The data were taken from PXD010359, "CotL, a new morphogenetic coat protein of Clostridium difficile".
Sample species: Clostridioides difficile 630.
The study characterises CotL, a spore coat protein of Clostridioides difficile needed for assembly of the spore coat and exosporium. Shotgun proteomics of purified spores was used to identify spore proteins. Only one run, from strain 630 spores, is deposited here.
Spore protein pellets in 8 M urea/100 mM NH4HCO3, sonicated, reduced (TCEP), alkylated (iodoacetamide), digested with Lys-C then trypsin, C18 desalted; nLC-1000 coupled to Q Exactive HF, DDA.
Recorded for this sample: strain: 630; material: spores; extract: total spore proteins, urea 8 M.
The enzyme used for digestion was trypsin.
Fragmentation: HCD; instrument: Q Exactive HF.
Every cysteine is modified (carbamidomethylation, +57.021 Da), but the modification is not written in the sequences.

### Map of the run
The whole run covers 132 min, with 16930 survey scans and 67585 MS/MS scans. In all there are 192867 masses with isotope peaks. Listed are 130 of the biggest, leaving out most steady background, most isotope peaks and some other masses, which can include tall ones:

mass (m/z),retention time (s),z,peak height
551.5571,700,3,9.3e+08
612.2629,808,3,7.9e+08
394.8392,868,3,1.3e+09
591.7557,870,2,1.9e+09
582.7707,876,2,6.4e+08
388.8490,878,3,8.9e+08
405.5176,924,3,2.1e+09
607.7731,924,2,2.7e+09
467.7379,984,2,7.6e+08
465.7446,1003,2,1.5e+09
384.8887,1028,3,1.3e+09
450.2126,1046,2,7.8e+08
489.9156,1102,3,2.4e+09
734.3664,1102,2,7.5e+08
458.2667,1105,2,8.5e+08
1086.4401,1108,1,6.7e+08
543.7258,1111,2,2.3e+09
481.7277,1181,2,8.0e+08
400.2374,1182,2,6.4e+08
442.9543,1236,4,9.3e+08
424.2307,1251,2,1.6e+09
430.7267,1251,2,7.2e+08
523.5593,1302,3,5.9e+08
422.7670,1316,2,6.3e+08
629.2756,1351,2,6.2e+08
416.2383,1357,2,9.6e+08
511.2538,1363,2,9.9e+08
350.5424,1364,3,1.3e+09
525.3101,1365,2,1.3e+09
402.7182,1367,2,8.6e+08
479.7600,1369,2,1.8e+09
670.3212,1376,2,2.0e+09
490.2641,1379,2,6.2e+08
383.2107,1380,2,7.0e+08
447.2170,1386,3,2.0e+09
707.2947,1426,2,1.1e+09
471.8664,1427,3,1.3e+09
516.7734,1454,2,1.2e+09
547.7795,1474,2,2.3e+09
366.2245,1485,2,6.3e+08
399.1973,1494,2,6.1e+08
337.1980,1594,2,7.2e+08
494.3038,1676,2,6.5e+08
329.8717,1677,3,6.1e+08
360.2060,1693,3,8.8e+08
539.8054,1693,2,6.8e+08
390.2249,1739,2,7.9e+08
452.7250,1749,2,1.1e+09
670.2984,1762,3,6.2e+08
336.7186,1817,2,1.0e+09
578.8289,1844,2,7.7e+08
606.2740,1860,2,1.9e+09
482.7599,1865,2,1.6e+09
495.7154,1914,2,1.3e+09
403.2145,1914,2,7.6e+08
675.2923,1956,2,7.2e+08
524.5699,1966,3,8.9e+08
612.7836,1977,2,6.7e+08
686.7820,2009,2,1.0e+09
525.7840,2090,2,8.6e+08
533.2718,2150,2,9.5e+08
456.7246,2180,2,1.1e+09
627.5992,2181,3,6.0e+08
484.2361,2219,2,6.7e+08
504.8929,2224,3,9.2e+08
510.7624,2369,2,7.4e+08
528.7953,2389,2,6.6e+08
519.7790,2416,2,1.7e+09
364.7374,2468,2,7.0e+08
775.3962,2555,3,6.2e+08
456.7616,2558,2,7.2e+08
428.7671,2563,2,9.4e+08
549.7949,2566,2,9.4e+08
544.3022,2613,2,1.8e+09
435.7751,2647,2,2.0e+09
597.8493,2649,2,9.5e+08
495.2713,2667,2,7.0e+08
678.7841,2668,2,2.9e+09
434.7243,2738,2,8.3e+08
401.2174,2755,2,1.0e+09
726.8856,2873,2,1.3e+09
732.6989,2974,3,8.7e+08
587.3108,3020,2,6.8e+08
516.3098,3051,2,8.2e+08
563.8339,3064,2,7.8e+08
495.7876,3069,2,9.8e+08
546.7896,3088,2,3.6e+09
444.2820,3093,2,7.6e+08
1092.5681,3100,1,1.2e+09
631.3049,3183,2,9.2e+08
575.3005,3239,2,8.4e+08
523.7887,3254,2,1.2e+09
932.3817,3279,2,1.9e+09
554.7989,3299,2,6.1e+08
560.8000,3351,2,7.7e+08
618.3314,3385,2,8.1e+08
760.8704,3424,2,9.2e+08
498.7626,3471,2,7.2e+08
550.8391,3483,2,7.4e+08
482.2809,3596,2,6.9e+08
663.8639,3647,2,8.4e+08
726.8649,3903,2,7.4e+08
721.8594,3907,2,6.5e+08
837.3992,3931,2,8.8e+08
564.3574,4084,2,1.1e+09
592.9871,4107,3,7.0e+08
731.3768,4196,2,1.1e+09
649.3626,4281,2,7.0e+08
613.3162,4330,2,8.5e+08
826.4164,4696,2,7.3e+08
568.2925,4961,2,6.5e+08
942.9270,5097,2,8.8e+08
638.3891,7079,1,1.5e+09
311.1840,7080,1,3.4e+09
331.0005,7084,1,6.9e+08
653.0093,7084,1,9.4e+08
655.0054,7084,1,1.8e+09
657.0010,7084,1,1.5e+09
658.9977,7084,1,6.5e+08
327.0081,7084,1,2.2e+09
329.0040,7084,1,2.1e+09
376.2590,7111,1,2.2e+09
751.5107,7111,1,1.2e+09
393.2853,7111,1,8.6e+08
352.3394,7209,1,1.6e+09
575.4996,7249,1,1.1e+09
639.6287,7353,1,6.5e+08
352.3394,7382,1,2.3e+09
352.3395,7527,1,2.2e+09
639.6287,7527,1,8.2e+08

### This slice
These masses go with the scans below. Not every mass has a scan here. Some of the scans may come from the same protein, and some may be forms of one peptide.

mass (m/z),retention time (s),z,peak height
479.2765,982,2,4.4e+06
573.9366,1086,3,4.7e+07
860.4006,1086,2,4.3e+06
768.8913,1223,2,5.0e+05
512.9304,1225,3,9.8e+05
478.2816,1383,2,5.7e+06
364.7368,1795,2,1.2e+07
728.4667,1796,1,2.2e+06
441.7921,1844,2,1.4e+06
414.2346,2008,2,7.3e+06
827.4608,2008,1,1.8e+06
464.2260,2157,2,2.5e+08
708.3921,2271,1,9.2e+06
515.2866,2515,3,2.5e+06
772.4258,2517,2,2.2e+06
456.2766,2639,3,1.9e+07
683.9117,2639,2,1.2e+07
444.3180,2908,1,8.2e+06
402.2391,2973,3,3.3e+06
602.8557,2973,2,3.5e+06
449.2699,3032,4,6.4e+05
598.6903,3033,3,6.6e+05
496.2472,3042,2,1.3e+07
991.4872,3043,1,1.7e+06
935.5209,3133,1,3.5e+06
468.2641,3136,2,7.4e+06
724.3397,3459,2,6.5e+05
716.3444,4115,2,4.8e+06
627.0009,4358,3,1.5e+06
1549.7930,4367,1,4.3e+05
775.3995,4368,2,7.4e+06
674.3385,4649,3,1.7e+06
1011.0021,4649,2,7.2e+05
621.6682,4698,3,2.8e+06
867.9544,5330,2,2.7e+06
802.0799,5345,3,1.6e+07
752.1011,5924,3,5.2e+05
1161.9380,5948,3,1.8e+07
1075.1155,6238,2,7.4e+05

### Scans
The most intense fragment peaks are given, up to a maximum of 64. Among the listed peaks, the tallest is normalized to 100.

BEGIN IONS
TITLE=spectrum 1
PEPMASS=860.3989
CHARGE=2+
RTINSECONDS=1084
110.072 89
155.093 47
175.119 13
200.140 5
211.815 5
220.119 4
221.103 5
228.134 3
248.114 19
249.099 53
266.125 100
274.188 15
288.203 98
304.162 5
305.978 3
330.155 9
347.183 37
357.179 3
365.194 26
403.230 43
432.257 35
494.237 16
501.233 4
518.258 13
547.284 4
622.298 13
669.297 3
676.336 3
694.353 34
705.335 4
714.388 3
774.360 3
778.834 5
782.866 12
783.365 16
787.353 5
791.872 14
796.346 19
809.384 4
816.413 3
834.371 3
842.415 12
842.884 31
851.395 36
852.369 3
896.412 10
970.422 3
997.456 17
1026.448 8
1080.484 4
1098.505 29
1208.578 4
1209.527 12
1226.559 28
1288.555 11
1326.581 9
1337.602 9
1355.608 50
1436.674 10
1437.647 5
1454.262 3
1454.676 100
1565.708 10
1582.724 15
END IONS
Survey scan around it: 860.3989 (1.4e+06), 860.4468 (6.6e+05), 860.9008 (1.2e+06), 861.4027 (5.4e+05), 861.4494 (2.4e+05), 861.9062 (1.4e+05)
Identified fragments: 432.257 y3 +REK | 547.284 y4 +D | 694.353 y5 +F | 809.384 y6 +D | 896.412 y7 +S | 997.456 y8 +T | 1098.505 y9 +T | 1226.559 y10 +Q | 1355.608 y11 +E | 1454.676 y12 +V | 1582.724 y13 +Q | 791.872 y13++ | 266.125 b2 +HQ | 365.194 b3 +V | 494.237 b4 +E | 622.298 b5 +Q | 1026.448 b9 | 1288.555 b11 +FD | 787.353 b13++ +RE | 676.336 y5-H2O | 1337.602 y11-H2O | 669.297 y11-H2O++ | 1436.674 y12-H2O | 1437.647 y12-NH3 | 1565.708 y13-NH3 | 782.866 y13-H2O++ | 783.365 y13-NH3++ | 248.114 b2-H2O | 249.099 b2-NH3 | 347.183 b3-H2O | 705.335 b6-H2O | 778.834 b13-NH3++ | 851.395 prec-H2O++ | 200.140 internal QV-CO | 228.134 internal QV | 357.179 internal QVE | 110.072 Imm-H
Peptide: HQVEQTTSDFDREK, probability 99%
From: Chaperonin GroEL (groEL, Q18CT5)

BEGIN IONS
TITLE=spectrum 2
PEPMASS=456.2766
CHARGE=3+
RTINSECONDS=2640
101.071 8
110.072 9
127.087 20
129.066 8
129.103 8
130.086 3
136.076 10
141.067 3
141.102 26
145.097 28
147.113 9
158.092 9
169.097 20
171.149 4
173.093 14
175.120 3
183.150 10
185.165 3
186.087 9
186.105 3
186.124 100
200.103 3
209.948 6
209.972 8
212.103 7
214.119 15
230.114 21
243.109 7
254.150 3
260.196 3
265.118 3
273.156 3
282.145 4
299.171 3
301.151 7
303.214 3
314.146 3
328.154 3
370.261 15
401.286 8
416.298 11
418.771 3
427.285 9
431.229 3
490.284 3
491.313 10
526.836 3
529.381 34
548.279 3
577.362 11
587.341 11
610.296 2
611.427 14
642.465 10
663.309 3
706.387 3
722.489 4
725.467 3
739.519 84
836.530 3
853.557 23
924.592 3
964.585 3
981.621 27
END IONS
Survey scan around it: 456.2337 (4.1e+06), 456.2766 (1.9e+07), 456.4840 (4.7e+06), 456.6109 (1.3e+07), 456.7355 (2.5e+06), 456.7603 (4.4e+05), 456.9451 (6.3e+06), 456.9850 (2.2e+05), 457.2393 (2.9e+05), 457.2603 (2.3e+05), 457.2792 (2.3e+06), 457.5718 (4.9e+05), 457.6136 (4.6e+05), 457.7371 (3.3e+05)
Identified fragments: 147.113 y1 +K | 303.214 y2 +R | 416.298 y3 +L | 529.381 y4 +L | 642.465 y5 +I | 739.519 y6 +P | 370.261 y6++ | 853.557 y7 +N | 427.285 y7++ | 924.592 y8 +A | 981.621 y9 +G | 491.313 y9++ | 526.836 y10++ +A | 577.362 y11++ +T | 214.119 b2 +NV | 129.103 y1-H2O | 130.086 y1-NH3 | 722.489 y6-NH3 | 836.530 y7-NH3 | 418.771 y7-NH3++ | 964.585 y9-NH3 | 610.296 b7-H2O | 186.124 a2 | 101.071 internal AG-CO | 129.066 internal AG | 145.097 internal TA-CO | 158.092 internal AN-CO | 173.093 internal TA | 186.087 internal AN | 200.103 internal AGA | 212.103 internal NP | 230.114 internal TAG | 243.109 internal GAN | 301.151 internal TAGA | 314.146 internal AGAN
Peptide: NVTAGANPILLRK, probability 99%
From: Chaperonin GroEL (groEL, Q18CT5)

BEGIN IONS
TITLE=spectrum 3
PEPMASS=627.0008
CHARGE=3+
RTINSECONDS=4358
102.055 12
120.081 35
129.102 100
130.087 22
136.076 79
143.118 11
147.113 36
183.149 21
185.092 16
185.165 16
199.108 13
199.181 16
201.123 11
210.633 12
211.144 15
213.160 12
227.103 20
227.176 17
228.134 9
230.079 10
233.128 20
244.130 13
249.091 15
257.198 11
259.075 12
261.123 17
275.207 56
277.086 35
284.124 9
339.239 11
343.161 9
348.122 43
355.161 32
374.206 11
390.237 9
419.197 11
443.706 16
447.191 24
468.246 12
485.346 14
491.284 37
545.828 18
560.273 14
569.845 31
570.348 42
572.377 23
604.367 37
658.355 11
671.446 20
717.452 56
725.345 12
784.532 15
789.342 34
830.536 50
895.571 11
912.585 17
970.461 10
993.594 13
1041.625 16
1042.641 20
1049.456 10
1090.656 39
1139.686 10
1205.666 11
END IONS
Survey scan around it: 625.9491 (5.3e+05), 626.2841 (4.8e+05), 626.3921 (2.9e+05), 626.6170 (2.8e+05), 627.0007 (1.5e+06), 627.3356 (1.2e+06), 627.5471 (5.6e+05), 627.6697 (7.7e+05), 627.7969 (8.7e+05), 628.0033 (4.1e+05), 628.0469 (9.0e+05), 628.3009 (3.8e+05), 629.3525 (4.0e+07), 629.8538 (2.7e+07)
Identified fragments: 147.113 y1 +K | 275.207 y2 +K | 390.237 y3 +D | 491.284 y4 +T | 604.367 y5 +I | 717.452 y6 +L | 830.536 y7 +I | 993.594 y8 +Y | 1090.656 y9 +P | 545.828 y9++ | 1205.666 y10 +D | 277.086 b2 +M[+15.9949]E | 348.122 b3 +A | 447.191 b4 +V | 560.273 b5 +L | 789.342 b7 +ND | 1049.456 b9 +PY | 129.102 y1-H2O | 130.087 y1-NH3 | 257.198 y2-H2O | 259.075 b2-H2O | 284.124 b3-CH4SO | 725.345 b7-CH4SO | 249.091 a2 | 419.197 a4 | 185.165 internal VL-CO | 199.181 internal IL-CO | 213.160 internal VL | 227.176 internal IL | 228.134 internal LN | 230.079 internal ND | 233.128 internal PY-CO | 244.130 internal DK | 261.123 internal PY | 343.161 internal LND | 374.206 internal PYI | 102.055 Imm-E | 136.076 Imm-Y
Peptide: M[+15.9949]EAVLNDPYILITDKK, probability 99%
From: Chaperonin GroEL (groEL, Q18CT5)

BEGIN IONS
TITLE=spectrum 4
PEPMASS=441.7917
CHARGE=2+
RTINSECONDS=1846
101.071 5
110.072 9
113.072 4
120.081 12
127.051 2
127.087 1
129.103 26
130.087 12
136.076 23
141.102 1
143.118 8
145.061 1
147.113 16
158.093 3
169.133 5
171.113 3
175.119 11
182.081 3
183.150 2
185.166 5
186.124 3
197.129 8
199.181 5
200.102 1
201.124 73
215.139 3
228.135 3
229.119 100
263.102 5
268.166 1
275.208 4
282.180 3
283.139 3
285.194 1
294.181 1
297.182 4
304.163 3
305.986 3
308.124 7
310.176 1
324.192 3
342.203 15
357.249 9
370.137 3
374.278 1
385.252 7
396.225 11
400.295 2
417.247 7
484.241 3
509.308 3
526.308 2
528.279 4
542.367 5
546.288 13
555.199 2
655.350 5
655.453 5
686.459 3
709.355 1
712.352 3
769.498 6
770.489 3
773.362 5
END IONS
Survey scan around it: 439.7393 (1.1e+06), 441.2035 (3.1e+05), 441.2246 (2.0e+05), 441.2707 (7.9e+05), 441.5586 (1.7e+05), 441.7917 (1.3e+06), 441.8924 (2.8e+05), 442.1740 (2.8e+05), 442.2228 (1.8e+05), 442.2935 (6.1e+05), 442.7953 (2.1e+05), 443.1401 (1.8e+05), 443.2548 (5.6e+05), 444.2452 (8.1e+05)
Identified fragments: nothing assigned
Peptide: no reliable match

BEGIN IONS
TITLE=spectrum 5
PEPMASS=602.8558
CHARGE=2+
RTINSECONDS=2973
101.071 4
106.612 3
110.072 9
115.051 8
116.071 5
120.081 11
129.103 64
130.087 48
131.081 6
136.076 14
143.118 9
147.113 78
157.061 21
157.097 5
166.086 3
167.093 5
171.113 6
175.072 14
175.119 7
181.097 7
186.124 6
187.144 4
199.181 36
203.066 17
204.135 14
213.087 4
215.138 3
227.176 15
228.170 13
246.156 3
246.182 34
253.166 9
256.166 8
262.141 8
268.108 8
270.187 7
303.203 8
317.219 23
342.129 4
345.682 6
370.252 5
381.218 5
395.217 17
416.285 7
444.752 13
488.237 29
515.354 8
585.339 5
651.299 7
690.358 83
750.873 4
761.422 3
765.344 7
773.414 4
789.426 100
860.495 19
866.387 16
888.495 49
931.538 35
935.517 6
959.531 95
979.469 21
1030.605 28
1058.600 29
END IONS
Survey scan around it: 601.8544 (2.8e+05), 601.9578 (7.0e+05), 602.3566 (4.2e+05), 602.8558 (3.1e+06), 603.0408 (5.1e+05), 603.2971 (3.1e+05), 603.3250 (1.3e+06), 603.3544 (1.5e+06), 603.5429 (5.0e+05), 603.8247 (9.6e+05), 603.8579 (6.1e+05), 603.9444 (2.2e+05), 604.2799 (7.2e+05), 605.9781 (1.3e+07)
Identified fragments: 147.113 y1 +K | 246.182 y2 +V | 317.219 y3 +A | 416.285 y4 +V | 515.354 y5 +V | 935.517 y9 | 690.358 b6 | 345.682 b6++ | 789.426 b7 +V | 395.217 b7++ | 888.495 b8 +V | 444.752 b8++ | 959.531 b9 +A | 1058.600 b10 +V | 129.103 y1-H2O | 130.087 y1-NH3 | 228.170 y2-H2O | 860.495 y8-H2O | 253.166 b2-NH3 | 931.538 a9 | 1030.605 a10 | 143.118 internal VA-CO | 171.113 internal VA | 120.081 Imm-F
Peptide: LRGTFDVVAVK, probability 99%
From: Chaperonin GroEL (groEL, Q18CT5)
Probably co-isolated: LIITNYPEDK (2+), giving 227.176 b2 | 262.141 y2 | 488.237 y4 | 651.299 y5 | 765.344 y6 | 866.387 y7 | 979.469 y8

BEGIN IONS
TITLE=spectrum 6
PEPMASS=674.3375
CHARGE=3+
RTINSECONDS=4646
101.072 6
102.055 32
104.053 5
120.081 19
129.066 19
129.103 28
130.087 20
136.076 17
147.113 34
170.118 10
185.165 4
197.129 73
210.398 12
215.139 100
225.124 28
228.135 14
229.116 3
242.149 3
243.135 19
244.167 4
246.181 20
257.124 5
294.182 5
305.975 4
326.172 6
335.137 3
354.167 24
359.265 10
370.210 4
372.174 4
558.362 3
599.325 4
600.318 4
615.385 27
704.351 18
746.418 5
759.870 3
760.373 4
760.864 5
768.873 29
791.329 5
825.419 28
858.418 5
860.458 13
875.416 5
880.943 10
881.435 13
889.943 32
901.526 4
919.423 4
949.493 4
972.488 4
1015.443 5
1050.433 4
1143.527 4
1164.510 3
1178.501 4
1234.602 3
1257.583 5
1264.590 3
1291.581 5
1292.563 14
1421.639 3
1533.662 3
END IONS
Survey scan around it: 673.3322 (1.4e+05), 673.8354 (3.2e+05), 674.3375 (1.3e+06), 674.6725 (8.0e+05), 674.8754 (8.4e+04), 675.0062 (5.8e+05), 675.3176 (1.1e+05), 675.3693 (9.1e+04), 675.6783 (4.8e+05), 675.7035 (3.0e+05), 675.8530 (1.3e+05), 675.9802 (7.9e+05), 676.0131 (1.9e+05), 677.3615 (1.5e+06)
Identified fragments: 147.113 y1 +K | 246.181 y2 +V | 359.265 y3 +L | 244.167 y4++ +Q | 558.362 y5 +A | 615.385 y6 +G | 746.418 y7 +M | 860.458 y8 +N | 704.351 y12++ | 768.873 y13++ +E | 825.419 y14++ +L | 889.943 y15++ +E | 243.135 b2 +EI | 372.174 b3 +E | 129.103 y1-H2O | 130.087 y1-NH3 | 972.488 y9-NH3 | 759.870 y13-H2O++ | 760.373 y13-NH3++ | 880.943 y15-H2O++ | 881.435 y15-NH3++ | 225.124 b2-H2O | 354.167 b3-H2O | 1143.527 b9-H2O | 1257.583 b10-H2O | 102.055 a1 | 215.139 a2 | 129.066 internal GA | 242.149 internal QL | 257.124 internal GAQ | 370.210 internal GAQL | 101.072 Imm-Q | 104.053 Imm-M | 120.081 Imm-F
Peptide: EIELEDRFENMGAQLVK, probability 99%
From: Chaperonin GroEL (groEL, Q18CT5)

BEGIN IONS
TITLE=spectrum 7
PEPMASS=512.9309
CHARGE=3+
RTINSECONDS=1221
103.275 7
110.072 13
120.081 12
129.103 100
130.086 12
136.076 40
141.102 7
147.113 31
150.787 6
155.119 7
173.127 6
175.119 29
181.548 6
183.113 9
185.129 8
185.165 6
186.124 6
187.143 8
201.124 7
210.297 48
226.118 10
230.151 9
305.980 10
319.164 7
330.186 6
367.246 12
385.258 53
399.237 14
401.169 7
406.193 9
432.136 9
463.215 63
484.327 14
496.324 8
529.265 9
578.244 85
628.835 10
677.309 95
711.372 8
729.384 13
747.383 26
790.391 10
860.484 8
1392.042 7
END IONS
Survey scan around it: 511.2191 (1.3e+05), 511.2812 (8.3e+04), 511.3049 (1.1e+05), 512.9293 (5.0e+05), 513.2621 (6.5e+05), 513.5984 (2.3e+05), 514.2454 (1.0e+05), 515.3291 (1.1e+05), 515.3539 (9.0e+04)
Identified fragments: 147.113 y1 +K | 319.164 y3 +GD | 406.193 y4 +S | 463.215 y5 +G | 578.244 y6 +D | 677.309 y7 +V | 790.391 y8 +I | 201.124 b2 +VT | 747.383 b7 | 860.484 b8 +I | 129.103 y1-H2O | 130.086 y1-NH3 | 183.113 b2-H2O | 729.384 b7-H2O | 173.127 a2 | 230.151 internal TK
Peptide: VTKESTTIVDGSGDK, probability 99%
From: Chaperonin GroEL (groEL, Q18CT5)

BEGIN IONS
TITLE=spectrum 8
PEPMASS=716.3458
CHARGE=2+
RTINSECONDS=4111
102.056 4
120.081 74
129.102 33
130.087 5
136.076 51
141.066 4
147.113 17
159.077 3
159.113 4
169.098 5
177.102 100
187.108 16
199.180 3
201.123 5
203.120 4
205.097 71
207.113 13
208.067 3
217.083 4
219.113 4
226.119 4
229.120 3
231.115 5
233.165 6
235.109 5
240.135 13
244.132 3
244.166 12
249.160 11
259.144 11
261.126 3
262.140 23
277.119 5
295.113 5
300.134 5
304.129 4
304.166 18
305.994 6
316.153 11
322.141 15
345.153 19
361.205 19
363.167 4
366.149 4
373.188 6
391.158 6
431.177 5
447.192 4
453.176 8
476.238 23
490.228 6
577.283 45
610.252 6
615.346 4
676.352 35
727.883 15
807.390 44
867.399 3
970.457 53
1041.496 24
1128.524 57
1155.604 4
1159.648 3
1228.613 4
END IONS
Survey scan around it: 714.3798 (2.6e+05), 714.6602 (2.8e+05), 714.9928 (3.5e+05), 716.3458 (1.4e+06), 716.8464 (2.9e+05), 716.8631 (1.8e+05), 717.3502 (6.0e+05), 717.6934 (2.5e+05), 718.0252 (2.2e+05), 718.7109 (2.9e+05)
Identified fragments: 147.113 y1 +K | 262.140 y2 +D | 361.205 y3 +V | 476.238 y4 +D | 577.283 y5 +T | 676.352 y6 +V | 807.390 y7 +M | 970.457 y8 +Y | 1041.496 y9 +A | 1128.524 y10 +S | 205.097 b2 +GF | 304.166 b3 +V | 129.102 y1-H2O | 130.087 y1-NH3 | 244.132 y2-H2O | 373.188 b4-H2O | 177.102 a2 | 141.066 internal SA-H2O | 159.077 internal SA | 159.113 internal VS-CO | 169.098 internal VS-H2O | 187.108 internal VS | 201.123 internal VT | 203.120 internal MV-CO | 207.113 internal AY-CO | 217.083 internal TD | 231.115 internal MV | 235.109 internal AY | 295.113 internal YM | 304.129 internal SAY-H2O | 316.153 internal VTD | 322.141 internal SAY | 366.149 internal AYM | 431.177 internal TDVD | 447.192 internal MVTD | 120.081 Imm-F | 136.076 Imm-Y
Peptide: GFVSAYMVTDVDK, probability 99%
From: Chaperonin GroEL (groEL, Q18CT5)

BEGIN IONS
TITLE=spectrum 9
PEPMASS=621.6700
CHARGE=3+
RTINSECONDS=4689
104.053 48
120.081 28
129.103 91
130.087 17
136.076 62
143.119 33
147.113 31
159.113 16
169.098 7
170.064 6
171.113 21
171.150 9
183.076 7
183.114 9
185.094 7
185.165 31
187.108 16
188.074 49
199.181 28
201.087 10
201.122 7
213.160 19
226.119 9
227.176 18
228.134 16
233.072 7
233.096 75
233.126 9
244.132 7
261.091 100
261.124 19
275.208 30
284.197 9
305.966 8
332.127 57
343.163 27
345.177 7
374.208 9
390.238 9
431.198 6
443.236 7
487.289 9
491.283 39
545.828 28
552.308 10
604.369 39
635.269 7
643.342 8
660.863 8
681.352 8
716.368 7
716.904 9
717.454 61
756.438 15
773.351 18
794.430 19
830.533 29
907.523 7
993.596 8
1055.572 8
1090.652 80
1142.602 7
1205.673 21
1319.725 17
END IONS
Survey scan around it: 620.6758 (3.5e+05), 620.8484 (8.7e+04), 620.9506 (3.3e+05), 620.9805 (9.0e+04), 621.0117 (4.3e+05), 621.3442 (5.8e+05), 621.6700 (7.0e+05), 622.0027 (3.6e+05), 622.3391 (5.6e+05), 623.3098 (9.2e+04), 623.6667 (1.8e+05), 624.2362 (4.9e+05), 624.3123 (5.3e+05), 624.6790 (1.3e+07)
Compared with scan 3, the neutral mass is about 15.99 Da lighter. Shared peaks include scan 3's y4, y5, y6, y7, y8, y9, y9++ and y10. Shifted by that mass: scan 3's b2 to 261.091, b3 to 332.127, b4 to 431.198, b7 to 773.351.
Identified fragments: 147.113 y1 +K | 275.208 y2 +K | 390.238 y3 +D | 491.283 y4 +T | 604.369 y5 +I | 717.454 y6 +L | 830.533 y7 +I | 993.596 y8 +Y | 1090.652 y9 +P | 545.828 y9++ | 1205.673 y10 +D | 1319.725 y11 +N | 716.904 y12++ +L | 261.091 b2 +ME | 332.127 b3 +A | 431.198 b4 +V | 773.351 b7 +LND | 129.103 y1-H2O | 130.087 y1-NH3 | 187.108 y3-NH3++ | 233.096 a2 | 143.119 internal AV-CO | 171.113 internal AV | 183.076 internal EA-H2O | 185.165 internal VL-CO | 199.181 internal IL-CO | 201.087 internal EA | 213.160 internal VL | 227.176 internal IL | 228.134 internal LN | 244.132 internal DK | 261.124 internal PY | 284.197 internal AVL | 343.163 internal LND | 345.177 internal TDK | 374.208 internal PYI | 487.289 internal PYIL | 104.053 Imm-M | 136.076 Imm-Y
Peptide: MEAVLNDPYILITDKK, probability 99%
From: Chaperonin GroEL (groEL, Q18CT5)

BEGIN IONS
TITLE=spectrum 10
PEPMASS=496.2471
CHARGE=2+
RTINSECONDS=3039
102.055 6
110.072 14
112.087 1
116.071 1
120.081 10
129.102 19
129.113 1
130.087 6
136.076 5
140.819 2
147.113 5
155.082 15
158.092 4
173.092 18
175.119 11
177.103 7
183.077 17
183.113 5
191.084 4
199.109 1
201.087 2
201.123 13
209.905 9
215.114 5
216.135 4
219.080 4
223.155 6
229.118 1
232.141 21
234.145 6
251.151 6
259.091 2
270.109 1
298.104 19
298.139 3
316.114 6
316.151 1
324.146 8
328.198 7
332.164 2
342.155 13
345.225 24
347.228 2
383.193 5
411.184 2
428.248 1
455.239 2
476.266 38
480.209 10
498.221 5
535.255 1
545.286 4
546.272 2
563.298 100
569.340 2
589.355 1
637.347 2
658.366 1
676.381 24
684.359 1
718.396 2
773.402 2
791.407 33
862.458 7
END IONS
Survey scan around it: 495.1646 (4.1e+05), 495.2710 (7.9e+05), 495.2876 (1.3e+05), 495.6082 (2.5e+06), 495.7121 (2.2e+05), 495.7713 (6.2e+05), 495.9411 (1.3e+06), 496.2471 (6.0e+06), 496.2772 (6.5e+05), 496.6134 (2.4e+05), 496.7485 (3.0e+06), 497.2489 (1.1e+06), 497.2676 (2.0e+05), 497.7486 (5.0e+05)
Identified fragments: 175.119 y1 +R | 232.141 y2 +G | 345.225 y3 +L | 476.266 y4 +M | 563.298 y5 +S | 676.381 y6 +L | 791.407 y7 +D | 201.087 b2 +EA | 316.114 b3 +D | 158.092 y1-NH3 | 215.114 y2-NH3 | 328.198 y3-NH3 | 545.286 y5-H2O | 546.272 y5-NH3 | 658.366 y6-H2O | 773.402 y7-H2O | 183.077 b2-H2O | 298.104 b3-H2O | 411.184 b4-H2O | 498.221 b5-H2O | 102.055 a1 | 173.092 a2 | 183.113 internal LS-H2O | 191.084 internal SM-CO | 201.123 internal LS | 219.080 internal SM | 229.118 internal DL | 298.139 internal DLS-H2O | 316.151 internal DLS | 332.164 internal LSM | 112.087 Imm-R-NH3 | 129.113 Imm-R
Peptide: EADLSMLGR, probability 99%
From: Chaperonin GroEL (groEL, Q18CT5)

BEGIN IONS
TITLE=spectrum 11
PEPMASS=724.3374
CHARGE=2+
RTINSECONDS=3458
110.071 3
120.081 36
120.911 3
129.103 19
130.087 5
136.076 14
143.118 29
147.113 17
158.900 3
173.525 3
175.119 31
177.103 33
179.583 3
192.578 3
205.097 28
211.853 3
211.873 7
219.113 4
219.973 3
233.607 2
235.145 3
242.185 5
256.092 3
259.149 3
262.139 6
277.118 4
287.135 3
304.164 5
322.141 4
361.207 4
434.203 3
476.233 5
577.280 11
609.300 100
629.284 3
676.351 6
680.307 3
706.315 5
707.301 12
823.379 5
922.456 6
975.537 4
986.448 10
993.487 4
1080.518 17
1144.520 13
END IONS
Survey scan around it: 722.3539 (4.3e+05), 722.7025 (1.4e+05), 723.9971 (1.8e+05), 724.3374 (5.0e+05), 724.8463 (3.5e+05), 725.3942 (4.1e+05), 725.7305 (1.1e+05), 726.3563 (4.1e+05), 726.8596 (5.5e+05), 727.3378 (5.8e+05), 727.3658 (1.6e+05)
Against scan 8, the neutral mass is about 15.98 Da heavier. Recurring here: that scan's b2, b3, y1, y2, y3, y4, y5 and y6. Moved by the same mass: that scan's y7 to 823.379, y8 to 986.448, y10 to 1144.520.
Identified fragments: 147.113 y1 +K | 262.139 y2 +D | 361.207 y3 +V | 476.233 y4 +D | 577.280 y5 +T | 676.351 y6 +V | 823.379 y7 +M[+15.9949] | 986.448 y8 +Y | 1144.520 y10 +SA | 205.097 b2 +GF | 304.164 b3 +V | 129.103 y1-H2O | 130.087 y1-NH3 | 922.456 y8-CH4SO | 993.487 y9-CH4SO | 1080.518 y10-CH4SO | 177.103 a2 | 322.141 internal SAY | 120.081 Imm-F | 136.076 Imm-Y
Peptide: GFVSAYM[+15.9949]VTDVDK, probability 90%
From: Chaperonin GroEL (groEL, Q18CT5)

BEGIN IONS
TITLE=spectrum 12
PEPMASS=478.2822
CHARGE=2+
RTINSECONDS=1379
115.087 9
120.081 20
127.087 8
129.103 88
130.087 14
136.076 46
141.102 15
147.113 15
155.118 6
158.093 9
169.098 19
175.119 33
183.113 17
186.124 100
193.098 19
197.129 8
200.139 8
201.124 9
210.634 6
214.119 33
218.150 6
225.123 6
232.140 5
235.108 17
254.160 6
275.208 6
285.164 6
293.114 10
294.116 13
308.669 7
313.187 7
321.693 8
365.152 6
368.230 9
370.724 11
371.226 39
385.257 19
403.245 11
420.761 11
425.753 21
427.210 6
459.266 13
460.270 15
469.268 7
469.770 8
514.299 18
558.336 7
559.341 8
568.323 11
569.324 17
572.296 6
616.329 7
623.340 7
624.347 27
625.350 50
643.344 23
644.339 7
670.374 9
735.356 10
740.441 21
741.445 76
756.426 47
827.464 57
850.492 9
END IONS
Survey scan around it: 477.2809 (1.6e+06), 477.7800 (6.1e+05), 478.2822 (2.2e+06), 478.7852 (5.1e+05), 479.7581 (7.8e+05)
Identified fragments: 175.119 y1 +R | 385.257 y3 +PL | 514.299 y4 +E | 643.344 y5 +E | 756.426 y6 +L | 827.464 y7 +A | 200.139 b2 +KA | 158.093 y1-NH3 | 368.230 y3-NH3 | 183.113 b2-NH3 | 469.770 prec-NH3++
Peptide: KALEEPLR, probability 99%
From: Chaperonin GroEL (groEL, Q18CT5)

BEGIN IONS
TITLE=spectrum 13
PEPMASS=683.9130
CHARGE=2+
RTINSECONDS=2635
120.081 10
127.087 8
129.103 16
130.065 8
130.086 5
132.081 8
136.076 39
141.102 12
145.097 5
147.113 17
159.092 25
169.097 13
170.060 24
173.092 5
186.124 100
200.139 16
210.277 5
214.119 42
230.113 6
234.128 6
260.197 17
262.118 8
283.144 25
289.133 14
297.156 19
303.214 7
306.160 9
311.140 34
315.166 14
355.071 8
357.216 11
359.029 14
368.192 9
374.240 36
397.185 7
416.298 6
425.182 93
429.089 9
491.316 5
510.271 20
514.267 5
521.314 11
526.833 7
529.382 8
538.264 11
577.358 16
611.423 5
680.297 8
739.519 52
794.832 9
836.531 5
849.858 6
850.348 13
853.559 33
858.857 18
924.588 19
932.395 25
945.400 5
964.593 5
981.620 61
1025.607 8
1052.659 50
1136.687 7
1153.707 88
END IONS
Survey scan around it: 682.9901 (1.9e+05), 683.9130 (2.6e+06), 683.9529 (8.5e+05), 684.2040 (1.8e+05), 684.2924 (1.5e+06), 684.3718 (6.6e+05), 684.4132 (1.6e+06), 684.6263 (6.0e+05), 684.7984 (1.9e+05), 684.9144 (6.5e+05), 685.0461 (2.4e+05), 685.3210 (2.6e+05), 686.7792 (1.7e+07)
The same neutral mass as scan 2, at another charge and at about the same time. Shared peaks include that scan's y3, y4, y6, y7, y9, y9++, y10++ and y11++.
Identified fragments: 147.113 y1 +K | 303.214 y2 +R | 416.298 y3 +L | 529.382 y4 +L | 739.519 y6 +PI | 853.559 y7 +N | 981.620 y9 +GA | 491.316 y9++ | 1052.659 y10 +A | 526.833 y10++ | 1153.707 y11 +T | 577.358 y11++ | 214.119 b2 +NV | 315.166 b3 +T | 514.267 b6 +AGA | 129.103 y1-H2O | 130.086 y1-NH3 | 836.531 y7-NH3 | 964.593 y9-NH3 | 1136.687 y11-NH3 | 297.156 b3-H2O | 368.192 b4-H2O | 186.124 a2 | 145.097 internal TA-CO | 173.092 internal TA | 230.113 internal TAG
Peptide: NVTAGANPILLRK, probability 99%
From: Chaperonin GroEL (groEL, Q18CT5)

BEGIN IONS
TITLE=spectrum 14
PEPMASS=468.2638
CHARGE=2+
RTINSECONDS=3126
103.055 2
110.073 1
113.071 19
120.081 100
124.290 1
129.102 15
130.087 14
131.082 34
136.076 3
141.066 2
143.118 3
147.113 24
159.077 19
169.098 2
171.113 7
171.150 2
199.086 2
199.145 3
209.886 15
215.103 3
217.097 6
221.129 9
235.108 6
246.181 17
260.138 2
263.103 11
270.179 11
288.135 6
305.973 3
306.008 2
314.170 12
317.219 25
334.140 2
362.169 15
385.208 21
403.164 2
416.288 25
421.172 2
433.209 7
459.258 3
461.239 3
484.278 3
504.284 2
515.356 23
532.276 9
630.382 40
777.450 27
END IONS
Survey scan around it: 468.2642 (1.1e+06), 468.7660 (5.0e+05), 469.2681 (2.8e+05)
Relative to scan 5, this peptide measures about 269.18 Da lighter. Recurring here: that scan's y1, y2, y3, y4 and y5. Shifted by that mass: that scan's b6 to 421.172 (b4 here).
Identified fragments: 147.113 y1 +K | 246.181 y2 +V | 317.219 y3 +A | 416.288 y4 +V | 515.356 y5 +V | 630.382 y6 +D | 777.450 y7 +F | 159.077 b2 +GT | 421.172 b4 +FD | 129.102 y1-H2O | 130.087 y1-NH3 | 141.066 b2-H2O | 288.135 b3-H2O | 403.164 b4-H2O | 131.082 a2 | 459.258 prec-H2O++ | 143.118 internal VA-CO | 171.113 internal VA | 171.150 internal VV-CO | 199.145 internal VV | 215.103 internal DV | 235.108 internal FD-CO | 263.103 internal FD | 270.179 internal VVA | 314.170 internal DVV | 362.169 internal FDV | 385.208 internal DVVA | 461.239 internal FDVV | 120.081 Imm-F
Peptide: GTFDVVAVK, probability 99%
From: Chaperonin GroEL (groEL, Q18CT5)

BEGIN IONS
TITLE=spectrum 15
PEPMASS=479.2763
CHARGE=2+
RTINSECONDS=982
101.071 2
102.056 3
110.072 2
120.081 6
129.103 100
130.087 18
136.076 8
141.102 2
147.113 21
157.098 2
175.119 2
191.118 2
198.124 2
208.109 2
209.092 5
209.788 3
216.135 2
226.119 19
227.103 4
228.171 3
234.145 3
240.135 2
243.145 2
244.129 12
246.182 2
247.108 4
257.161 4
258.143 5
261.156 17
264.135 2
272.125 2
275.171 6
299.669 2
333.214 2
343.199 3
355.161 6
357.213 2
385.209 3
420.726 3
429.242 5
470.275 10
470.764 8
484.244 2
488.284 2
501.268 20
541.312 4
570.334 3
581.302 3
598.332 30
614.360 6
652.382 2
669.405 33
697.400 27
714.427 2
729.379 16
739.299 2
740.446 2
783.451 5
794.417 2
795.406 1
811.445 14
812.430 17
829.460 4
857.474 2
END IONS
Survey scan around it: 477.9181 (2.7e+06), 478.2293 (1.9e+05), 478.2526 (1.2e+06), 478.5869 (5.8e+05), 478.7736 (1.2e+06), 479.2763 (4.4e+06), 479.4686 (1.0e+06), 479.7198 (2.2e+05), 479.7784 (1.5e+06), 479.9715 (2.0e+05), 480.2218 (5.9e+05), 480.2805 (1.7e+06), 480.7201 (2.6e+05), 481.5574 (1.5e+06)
Identified fragments: 147.113 y1 +K | 261.156 y2 +N | 488.284 y5 +AGV | 470.275 b4 | 541.312 b5 +A | 598.332 b6 +G | 299.669 b6++ | 697.400 b7 +V | 811.445 b8 +N | 129.103 y1-H2O | 130.087 y1-NH3 | 243.145 y2-H2O | 244.129 y2-NH3 | 343.199 y3-NH3 | 581.302 b6-NH3 | 794.417 b8-NH3 | 570.334 a6 | 669.405 a7 | 783.451 a8 | 470.764 prec-NH3++ | 385.209 internal ALEA | 102.056 Imm-E
Peptide: RALEAGVNK, probability 99%
From: Chaperonin GroEL (groEL, Q18CT5)

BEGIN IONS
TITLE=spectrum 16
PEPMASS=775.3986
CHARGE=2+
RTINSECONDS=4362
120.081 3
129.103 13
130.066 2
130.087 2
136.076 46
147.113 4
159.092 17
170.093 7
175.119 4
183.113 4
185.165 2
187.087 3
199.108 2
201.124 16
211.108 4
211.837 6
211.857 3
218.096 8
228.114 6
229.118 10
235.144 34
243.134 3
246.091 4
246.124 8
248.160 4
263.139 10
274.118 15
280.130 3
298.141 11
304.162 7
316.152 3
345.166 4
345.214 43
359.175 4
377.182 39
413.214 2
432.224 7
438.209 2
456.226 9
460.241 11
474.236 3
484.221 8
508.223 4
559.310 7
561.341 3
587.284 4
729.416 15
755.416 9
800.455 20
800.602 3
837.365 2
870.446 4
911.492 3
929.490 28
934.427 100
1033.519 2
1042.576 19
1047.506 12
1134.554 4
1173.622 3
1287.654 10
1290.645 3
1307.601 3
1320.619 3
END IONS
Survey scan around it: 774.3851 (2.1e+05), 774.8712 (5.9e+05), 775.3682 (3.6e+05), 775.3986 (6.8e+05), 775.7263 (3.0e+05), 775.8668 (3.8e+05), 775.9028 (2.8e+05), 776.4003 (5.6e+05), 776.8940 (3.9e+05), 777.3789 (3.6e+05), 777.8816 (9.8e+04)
Identified fragments: 147.113 y1 +K | 248.160 y2 +T | 345.214 y3 +P | 460.241 y4 +D | 559.310 y5 +V | 729.416 y7 +GI | 800.455 y8 +A | 929.490 y9 +E | 1042.576 y10 +I | 1173.622 y11 +M | 1287.654 y12 +N | 263.139 b2 +YV | 377.182 b3 +N | 508.223 b4 +M | 129.103 y1-H2O | 130.087 y1-NH3 | 911.492 y9-H2O | 359.175 b3-H2O | 235.144 a2 | 199.108 internal PT | 218.096 internal NM-CO | 243.134 internal IE | 246.091 internal NM | 136.076 Imm-Y
Peptide: YVNMIEAGIVDPTK, probability 99%
From: Chaperonin GroEL (groEL, Q18CT5)

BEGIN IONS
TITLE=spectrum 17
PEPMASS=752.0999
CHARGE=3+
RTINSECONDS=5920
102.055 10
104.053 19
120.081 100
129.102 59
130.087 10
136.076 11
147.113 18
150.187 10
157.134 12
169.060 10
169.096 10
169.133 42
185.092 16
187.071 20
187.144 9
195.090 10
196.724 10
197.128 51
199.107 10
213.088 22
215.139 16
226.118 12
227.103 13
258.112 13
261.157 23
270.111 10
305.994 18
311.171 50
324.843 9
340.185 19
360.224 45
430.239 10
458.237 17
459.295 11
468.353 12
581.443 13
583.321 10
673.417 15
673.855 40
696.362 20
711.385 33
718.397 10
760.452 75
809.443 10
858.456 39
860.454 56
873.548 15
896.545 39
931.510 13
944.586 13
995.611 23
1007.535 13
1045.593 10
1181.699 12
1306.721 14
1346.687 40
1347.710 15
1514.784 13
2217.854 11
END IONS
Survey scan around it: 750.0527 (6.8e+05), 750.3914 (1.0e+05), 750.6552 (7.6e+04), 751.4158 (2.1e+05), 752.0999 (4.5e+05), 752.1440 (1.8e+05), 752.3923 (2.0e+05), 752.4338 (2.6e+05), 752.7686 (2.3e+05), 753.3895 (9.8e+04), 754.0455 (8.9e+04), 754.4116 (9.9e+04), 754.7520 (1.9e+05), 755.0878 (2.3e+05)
Identified fragments: 147.113 y1 +K | 261.157 y2 +N | 360.224 y3 +V | 459.295 y4 +V | 673.417 y6 +TL | 760.452 y7 +S | 873.548 y8 +L | 944.586 y9 +A | 468.353 b4 | 581.443 b5 +I | 896.545 b8 +AED | 995.611 b9 +V | 1181.699 b11 +EG | 129.102 y1-H2O | 130.087 y1-NH3 | 169.133 b3-H2O++ | 1045.593 b20-H2O++ | 102.055 Imm-E
Peptide: KLLIIAEDVEGEALSTLVVNK, probability 99%
From: Chaperonin GroEL (groEL, Q18CT5)

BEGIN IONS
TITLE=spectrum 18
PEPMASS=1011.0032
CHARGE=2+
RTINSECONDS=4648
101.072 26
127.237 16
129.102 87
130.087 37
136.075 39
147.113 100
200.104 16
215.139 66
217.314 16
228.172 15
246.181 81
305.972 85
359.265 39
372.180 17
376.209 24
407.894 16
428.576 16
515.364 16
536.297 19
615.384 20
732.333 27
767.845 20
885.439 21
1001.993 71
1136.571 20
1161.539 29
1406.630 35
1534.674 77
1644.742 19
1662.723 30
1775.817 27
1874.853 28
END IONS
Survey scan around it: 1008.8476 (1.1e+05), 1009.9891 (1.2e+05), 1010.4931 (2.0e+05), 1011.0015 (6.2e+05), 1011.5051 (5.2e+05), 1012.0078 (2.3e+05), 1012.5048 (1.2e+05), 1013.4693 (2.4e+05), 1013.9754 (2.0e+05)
Same neutral mass as scan 6, in a different charge state and at about the same time. Recurring here: scan 6's b3, y1, y2, y3 and y6.
Identified fragments: 147.113 y1 +K | 246.181 y2 +V | 359.265 y3 +L | 615.384 y6 +GAQ | 1136.571 y10 | 372.180 b3 +EIE | 885.439 b7 | 1161.539 b9 +FE | 1406.630 b11 +NM | 732.333 b12++ +G | 1534.674 b13 +A | 767.845 b13++ | 1662.723 b14 +Q | 1775.817 b15 +L | 129.102 y1-H2O | 130.087 y1-NH3 | 228.172 y2-H2O | 1644.742 b14-H2O | 215.139 a2 | 1001.993 prec-H2O++ | 200.104 internal AQ | 101.072 Imm-Q
Peptide: EIELEDRFENMGAQLVK, probability 99%
From: Chaperonin GroEL (groEL, Q18CT5)

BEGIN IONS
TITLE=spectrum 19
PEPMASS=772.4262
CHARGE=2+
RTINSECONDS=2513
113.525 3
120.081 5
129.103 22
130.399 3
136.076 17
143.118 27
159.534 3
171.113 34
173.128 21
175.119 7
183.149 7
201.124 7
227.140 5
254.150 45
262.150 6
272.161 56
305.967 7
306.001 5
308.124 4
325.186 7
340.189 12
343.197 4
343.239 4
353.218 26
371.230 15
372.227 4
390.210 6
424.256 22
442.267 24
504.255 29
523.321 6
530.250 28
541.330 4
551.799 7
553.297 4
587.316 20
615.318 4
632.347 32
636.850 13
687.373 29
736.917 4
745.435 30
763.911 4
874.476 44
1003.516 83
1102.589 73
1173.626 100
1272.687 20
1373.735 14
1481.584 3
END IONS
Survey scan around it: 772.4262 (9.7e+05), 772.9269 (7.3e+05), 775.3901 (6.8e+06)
Identified fragments: 175.119 y1 +R | 262.150 y2 +S | 390.210 y3 +Q | 504.255 y4 +N | 632.347 y5 +K | 745.435 y6 +L | 874.476 y7 +E | 1003.516 y8 +E | 1102.589 y9 +V | 551.799 y9++ | 1173.626 y10 +A | 587.316 y10++ | 1272.687 y11 +V | 636.850 y11++ | 1373.735 y12 +T | 687.373 y12++ | 171.113 b2 +AV | 272.161 b3 +T | 371.230 b4 +V | 442.267 b5 +A | 541.330 b6 +V | 615.318 y5-NH3 | 254.150 b3-H2O | 353.218 b4-H2O | 424.256 b5-H2O | 523.321 b6-H2O | 143.118 a2 | 763.911 prec-NH3++ | 173.128 internal VT-CO | 201.124 internal VT
Peptide: AVTVAVEELKNQSR, probability 99%
From: Chaperonin GroEL (groEL, Q18CT5)

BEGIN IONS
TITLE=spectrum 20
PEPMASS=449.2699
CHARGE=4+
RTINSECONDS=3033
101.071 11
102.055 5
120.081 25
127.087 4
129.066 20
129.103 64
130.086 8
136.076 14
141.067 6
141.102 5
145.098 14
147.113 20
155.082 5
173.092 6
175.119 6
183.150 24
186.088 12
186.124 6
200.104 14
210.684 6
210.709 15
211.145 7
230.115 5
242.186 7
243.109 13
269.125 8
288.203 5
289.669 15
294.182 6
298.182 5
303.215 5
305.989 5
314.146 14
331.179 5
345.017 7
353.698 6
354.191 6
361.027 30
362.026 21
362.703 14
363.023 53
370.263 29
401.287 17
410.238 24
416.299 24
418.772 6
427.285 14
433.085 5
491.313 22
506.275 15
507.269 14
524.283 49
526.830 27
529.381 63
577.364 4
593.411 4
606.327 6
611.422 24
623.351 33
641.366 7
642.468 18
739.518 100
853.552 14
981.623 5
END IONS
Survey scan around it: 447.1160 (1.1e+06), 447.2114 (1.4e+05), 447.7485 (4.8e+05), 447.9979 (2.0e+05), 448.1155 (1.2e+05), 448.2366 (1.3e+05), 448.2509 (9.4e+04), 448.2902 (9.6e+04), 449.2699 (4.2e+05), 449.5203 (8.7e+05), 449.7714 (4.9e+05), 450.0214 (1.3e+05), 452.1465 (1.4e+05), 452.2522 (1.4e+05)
Relative to scan 13, this peptide measures about 427.24 Da heavier. Recurring here: scan 13's y3, y4, y6, y7, y9, y9++, y10++ and y11++. Shifted by that mass: scan 13's b2 to 641.366 (b6 here).
Identified fragments: 147.113 y1 +K | 303.215 y2 +R | 416.299 y3 +L | 529.381 y4 +L | 642.468 y5 +I | 739.518 y6 +P | 370.263 y6++ | 853.552 y7 +N | 427.285 y7++ | 981.623 y9 +GA | 491.313 y9++ | 526.830 y10++ +A | 577.364 y11++ +T | 641.366 b6 | 129.103 y1-H2O | 130.086 y1-NH3 | 418.772 y7-NH3++ | 410.238 b4-H2O | 524.283 b5-H2O | 623.351 b6-H2O | 362.703 b7-H2O++ | 102.055 a1 | 101.071 internal AG-CO | 129.066 internal AG | 145.098 internal TA-CO | 155.082 internal TA-H2O | 173.092 internal TA | 183.150 internal PI-CO | 186.088 internal AN | 200.104 internal AGA | 211.145 internal PI | 230.115 internal TAG | 242.186 internal LK | 243.109 internal GAN | 314.146 internal AGAN | 593.411 internal PILLR
Peptide: EGLKNVTAGANPILLRK, probability 99%
From: Chaperonin GroEL (groEL, Q18CT5)

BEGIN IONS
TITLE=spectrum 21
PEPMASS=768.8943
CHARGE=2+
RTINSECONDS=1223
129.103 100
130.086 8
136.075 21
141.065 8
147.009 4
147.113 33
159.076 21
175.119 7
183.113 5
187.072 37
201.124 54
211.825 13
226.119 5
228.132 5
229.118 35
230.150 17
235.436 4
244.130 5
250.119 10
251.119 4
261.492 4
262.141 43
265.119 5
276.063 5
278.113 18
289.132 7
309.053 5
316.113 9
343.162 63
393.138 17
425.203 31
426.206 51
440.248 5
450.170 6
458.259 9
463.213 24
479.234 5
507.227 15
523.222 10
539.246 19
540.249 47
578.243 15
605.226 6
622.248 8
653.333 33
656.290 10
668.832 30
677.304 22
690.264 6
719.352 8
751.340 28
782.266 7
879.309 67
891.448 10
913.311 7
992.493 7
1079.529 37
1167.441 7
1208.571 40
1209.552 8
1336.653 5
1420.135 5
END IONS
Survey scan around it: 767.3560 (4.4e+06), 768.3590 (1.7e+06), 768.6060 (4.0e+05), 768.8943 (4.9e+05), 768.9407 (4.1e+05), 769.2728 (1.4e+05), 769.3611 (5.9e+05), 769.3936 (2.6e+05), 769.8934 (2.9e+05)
The same neutral mass as scan 7, at another charge and at about the same time. The peaks in common include scan 7's b2, y1, y5, y6 and y7.
Identified fragments: 147.113 y1 +K | 262.141 y2 +D | 463.213 y5 +GSG | 578.243 y6 +D | 677.304 y7 +V | 891.448 y9 +TI | 992.493 y10 +T | 1079.529 y11 +S | 1208.571 y12 +E | 1336.653 y13 +K | 668.832 y13++ | 719.352 y14++ +T | 201.124 b2 +VT | 458.259 b4 +KE | 129.103 y1-H2O | 130.086 y1-NH3 | 244.130 y2-H2O | 183.113 b2-H2O | 440.248 b4-H2O
Peptide: VTKESTTIVDGSGDK, probability 99%
From: Chaperonin GroEL (groEL, Q18CT5)

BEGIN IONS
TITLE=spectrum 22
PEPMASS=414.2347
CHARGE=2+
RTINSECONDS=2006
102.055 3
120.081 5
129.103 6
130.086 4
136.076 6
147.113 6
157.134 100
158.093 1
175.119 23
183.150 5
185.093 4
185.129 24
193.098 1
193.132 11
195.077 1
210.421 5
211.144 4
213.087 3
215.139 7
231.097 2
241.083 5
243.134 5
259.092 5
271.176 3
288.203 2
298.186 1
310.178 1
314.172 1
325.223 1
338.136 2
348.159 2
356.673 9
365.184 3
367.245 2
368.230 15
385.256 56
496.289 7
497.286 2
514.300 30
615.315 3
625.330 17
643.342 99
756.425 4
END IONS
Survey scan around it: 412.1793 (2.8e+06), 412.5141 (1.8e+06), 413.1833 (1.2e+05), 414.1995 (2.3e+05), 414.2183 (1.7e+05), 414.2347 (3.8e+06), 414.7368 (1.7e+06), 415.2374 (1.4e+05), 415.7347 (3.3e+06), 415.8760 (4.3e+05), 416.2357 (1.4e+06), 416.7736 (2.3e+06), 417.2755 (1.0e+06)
Relative to scan 12, the neutral mass is about 128.10 Da lighter. The peaks in common include that scan's y1, y3, y4, y5 and y6.
Identified fragments: 175.119 y1 +R | 288.203 y2 +L | 385.256 y3 +P | 514.300 y4 +E | 643.342 y5 +E | 756.425 y6 +L | 185.129 b2 +AL | 314.172 b3 +E | 158.093 y1-NH3 | 271.176 y2-NH3 | 367.245 y3-H2O | 368.230 y3-NH3 | 496.289 y4-H2O | 625.330 y5-H2O | 157.134 a2 | 183.150 internal PL-CO | 211.144 internal PL | 215.139 internal LE-CO | 231.097 internal EE-CO | 241.083 internal EE-H2O | 243.134 internal LE | 259.092 internal EE | 102.055 Imm-E
Peptide: ALEEPLR, probability 99%
From: Chaperonin GroEL (groEL, Q18CT5)

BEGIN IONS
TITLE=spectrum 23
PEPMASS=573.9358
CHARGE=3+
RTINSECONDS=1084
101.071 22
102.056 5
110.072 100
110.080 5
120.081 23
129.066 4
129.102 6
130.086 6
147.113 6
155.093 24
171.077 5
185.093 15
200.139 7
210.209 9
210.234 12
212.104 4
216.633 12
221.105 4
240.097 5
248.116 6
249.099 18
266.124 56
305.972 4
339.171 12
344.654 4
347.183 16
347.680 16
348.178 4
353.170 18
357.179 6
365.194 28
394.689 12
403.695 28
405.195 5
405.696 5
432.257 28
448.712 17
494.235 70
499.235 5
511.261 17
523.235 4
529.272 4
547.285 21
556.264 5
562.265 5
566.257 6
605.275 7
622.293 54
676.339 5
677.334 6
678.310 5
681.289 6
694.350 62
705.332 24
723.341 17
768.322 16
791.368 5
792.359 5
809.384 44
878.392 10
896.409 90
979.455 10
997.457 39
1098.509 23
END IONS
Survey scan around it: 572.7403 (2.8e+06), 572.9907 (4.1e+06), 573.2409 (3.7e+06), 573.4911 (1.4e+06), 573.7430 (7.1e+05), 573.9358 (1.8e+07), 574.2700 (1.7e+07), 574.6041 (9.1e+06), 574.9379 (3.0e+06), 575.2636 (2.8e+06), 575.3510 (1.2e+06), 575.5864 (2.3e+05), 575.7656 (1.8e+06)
Same neutral mass as scan 1, at another charge and at about the same time. Recurring here: scan 1's b5, y3, y4, y5, y6, y7, y8 and y9.
Identified fragments: 147.113 y1 +K | 432.257 y3 +RE | 216.633 y3++ | 547.285 y4 +D | 694.350 y5 +F | 347.680 y5++ | 809.384 y6 +D | 405.195 y6++ | 896.409 y7 +S | 448.712 y7++ | 997.457 y8 +T | 499.235 y8++ | 1098.509 y9 +T | 678.310 y11++ +EQ | 266.124 b2 +HQ | 365.194 b3 +V | 494.235 b4 +E | 622.293 b5 +Q | 723.341 b6 +T | 129.102 y1-H2O | 130.086 y1-NH3 | 529.272 y4-H2O | 676.339 y5-H2O | 677.334 y5-NH3 | 339.171 y5-NH3++ | 791.368 y6-H2O | 792.359 y6-NH3 | 878.392 y7-H2O | 979.455 y8-H2O | 248.116 b2-H2O | 249.099 b2-NH3 | 347.183 b3-H2O | 605.275 b5-NH3 | 705.332 b6-H2O | 353.170 b6-H2O++ | 403.695 b7-H2O++ | 357.179 internal QVE | 101.071 Imm-Q | 102.056 Imm-E | 110.072 Imm-H | 120.081 Imm-F
Peptide: HQVEQTTSDFDREK, probability 99%
From: Chaperonin GroEL (groEL, Q18CT5)

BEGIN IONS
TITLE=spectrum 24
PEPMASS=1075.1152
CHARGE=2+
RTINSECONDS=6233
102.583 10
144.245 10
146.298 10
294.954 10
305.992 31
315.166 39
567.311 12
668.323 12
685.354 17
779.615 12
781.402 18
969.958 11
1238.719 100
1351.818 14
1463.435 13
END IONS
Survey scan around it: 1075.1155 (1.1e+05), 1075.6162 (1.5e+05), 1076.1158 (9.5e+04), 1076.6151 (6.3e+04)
Identified fragments: 1238.719 y11 | 1351.818 y12 +L | 315.166 b3 +ISN | 685.354 b6 +IQE | 668.323 b6-NH3 | 781.402 b7-NH3 | 567.311 internal PVLEQ
Peptide: ISNIQELLPVLEQIVQQGK, probability 60%
From: Chaperonin GroEL (groEL, Q18CT5), if the peptide is right

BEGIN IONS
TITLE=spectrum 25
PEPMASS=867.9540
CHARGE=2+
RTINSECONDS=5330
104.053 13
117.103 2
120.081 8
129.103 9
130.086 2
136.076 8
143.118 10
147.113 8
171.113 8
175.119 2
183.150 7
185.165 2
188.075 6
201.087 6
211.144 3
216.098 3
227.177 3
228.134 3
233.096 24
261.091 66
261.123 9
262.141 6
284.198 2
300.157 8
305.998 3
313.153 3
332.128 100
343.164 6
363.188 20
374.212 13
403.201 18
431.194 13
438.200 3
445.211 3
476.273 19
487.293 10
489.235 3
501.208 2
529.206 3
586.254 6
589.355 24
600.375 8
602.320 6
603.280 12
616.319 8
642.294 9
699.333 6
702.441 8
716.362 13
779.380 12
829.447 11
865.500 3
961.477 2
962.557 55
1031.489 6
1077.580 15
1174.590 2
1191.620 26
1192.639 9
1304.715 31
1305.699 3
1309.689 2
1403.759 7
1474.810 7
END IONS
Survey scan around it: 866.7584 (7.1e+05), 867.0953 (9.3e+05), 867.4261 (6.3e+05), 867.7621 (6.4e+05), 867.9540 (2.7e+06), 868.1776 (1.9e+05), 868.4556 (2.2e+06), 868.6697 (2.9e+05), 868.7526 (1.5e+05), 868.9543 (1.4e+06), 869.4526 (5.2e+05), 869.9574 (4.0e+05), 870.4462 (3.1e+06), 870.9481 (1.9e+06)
Compared with scan 9, the neutral mass is about 128.09 Da lighter. The peaks in common include scan 9's b2, b3, b4 and y1. Shifted by that mass: scan 9's y3 to 262.141 (y2 here), y4 to 363.188 (y3 here), y5 to 476.273 (y4 here), y6 to 589.355 (y5 here), y7 to 702.441 (y6 here).
Identified fragments: 147.113 y1 +K | 262.141 y2 +D | 363.188 y3 +T | 476.273 y4 +I | 589.355 y5 +L | 702.441 y6 +I | 865.500 y7 +Y | 962.557 y8 +P | 1077.580 y9 +D | 1191.620 y10 +N | 1304.715 y11 +L | 1403.759 y12 +V | 1474.810 y13 +A | 261.091 b2 +ME | 332.128 b3 +A | 431.194 b4 +V | 129.103 y1-H2O | 130.086 y1-NH3 | 1174.590 y10-NH3 | 233.096 a2 | 403.201 a4 | 143.118 internal AV-CO | 171.113 internal AV | 201.087 internal EA | 227.177 internal IL | 228.134 internal LN | 261.123 internal PY | 284.198 internal AVL | 300.157 internal EAV | 343.164 internal LND | 487.293 internal PYIL | 489.235 internal DPYI | 600.375 internal PYILI | 104.053 Imm-M | 136.076 Imm-Y
Peptide: MEAVLNDPYILITDK, probability 99%
From: Chaperonin GroEL (groEL, Q18CT5)

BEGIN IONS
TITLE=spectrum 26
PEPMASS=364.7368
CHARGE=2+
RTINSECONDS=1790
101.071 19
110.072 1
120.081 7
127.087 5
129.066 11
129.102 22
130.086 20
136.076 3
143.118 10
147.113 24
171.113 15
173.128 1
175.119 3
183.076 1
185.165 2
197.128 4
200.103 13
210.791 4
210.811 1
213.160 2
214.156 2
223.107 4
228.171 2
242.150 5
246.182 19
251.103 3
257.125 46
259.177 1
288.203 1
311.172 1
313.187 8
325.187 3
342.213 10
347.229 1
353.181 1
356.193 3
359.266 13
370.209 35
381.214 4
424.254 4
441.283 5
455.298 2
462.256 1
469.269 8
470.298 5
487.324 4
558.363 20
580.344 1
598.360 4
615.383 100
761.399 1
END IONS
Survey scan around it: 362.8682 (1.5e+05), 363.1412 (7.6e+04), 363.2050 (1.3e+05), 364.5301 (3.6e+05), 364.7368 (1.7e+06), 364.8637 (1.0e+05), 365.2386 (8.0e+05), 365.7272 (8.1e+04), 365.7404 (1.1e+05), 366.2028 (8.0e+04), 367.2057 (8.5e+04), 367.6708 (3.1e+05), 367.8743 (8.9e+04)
Identified fragments: 147.113 y1 +K | 246.182 y2 +V | 359.266 y3 +I | 487.324 y4 +Q | 558.363 y5 +A | 615.383 y6 +G | 171.113 b2 +LG | 242.150 b3 +A | 370.209 b4 +Q | 129.102 y1-H2O | 130.086 y1-NH3 | 228.171 y2-H2O | 470.298 y4-NH3 | 598.360 y6-NH3 | 353.181 b4-NH3 | 143.118 a2 | 214.156 a3 | 342.213 a4 | 129.066 internal GA | 185.165 internal IV-CO | 200.103 internal AQ | 213.160 internal IV | 257.125 internal GAQ | 313.187 internal AQI | 101.071 Imm-Q
Peptide: LGAQIVK, probability 99%
From: Chaperonin GroEL (groEL, Q18CT5)

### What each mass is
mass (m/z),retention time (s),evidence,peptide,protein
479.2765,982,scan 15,RALEAGVNK,groEL
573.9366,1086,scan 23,HQVEQTTSDFDREK,groEL
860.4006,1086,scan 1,HQVEQTTSDFDREK,groEL
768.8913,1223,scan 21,VTKESTTIVDGSGDK,groEL
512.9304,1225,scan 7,VTKESTTIVDGSGDK,groEL
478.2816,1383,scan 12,KALEEPLR,groEL
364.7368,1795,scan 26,LGAQIVK,groEL
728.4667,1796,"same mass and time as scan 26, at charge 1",LGAQIVK,groEL
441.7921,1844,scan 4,unassigned,-
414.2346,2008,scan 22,ALEEPLR,groEL
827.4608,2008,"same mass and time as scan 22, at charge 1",ALEEPLR,groEL
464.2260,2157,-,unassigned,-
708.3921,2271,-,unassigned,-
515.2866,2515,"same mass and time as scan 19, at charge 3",AVTVAVEELKNQSR,groEL
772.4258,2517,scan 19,AVTVAVEELKNQSR,groEL
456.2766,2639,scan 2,NVTAGANPILLRK,groEL
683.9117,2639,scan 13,NVTAGANPILLRK,groEL
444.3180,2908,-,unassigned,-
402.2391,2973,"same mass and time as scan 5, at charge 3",LRGTFDVVAVK,groEL
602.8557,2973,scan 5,LRGTFDVVAVK,groEL
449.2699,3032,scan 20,EGLKNVTAGANPILLRK,groEL
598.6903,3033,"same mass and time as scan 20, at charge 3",EGLKNVTAGANPILLRK,groEL
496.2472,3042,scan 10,EADLSMLGR,groEL
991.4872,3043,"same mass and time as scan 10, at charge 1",EADLSMLGR,groEL
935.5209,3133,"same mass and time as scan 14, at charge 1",GTFDVVAVK,groEL
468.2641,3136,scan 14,GTFDVVAVK,groEL
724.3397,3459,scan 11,GFVSAYM[+15.9949]VTDVDK,groEL
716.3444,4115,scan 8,GFVSAYMVTDVDK,groEL
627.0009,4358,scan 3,M[+15.9949]EAVLNDPYILITDKK,groEL
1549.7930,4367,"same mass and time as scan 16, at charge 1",YVNMIEAGIVDPTK,groEL
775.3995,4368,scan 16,YVNMIEAGIVDPTK,groEL
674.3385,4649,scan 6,EIELEDRFENMGAQLVK,groEL
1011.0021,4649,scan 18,EIELEDRFENMGAQLVK,groEL
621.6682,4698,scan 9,MEAVLNDPYILITDKK,groEL
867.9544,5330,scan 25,MEAVLNDPYILITDK,groEL
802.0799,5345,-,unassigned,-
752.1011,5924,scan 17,KLLIIAEDVEGEALSTLVVNK,groEL
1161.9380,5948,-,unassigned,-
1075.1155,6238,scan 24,ISNIQELLPVLEQIVQQGK (uncertain),"groEL, if the peptide is right"

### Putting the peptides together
- Scans 1, 2, 3, 5, 6, 7, 8, 9, 10, 11, 12, 13, 14, 15, 16, 17, 18, 19, 20, 21, 22, 23, 25 and 26: 18 peptides of Chaperonin GroEL (groEL, Q18CT5). These scans cover residues 13-21, 58-74, 101-117, 122-135, 196-224, 244-275, 309-317, 323-337, 349-362, 437-451 and 484-497 of its 542 residues. Scan 24 may belong here too.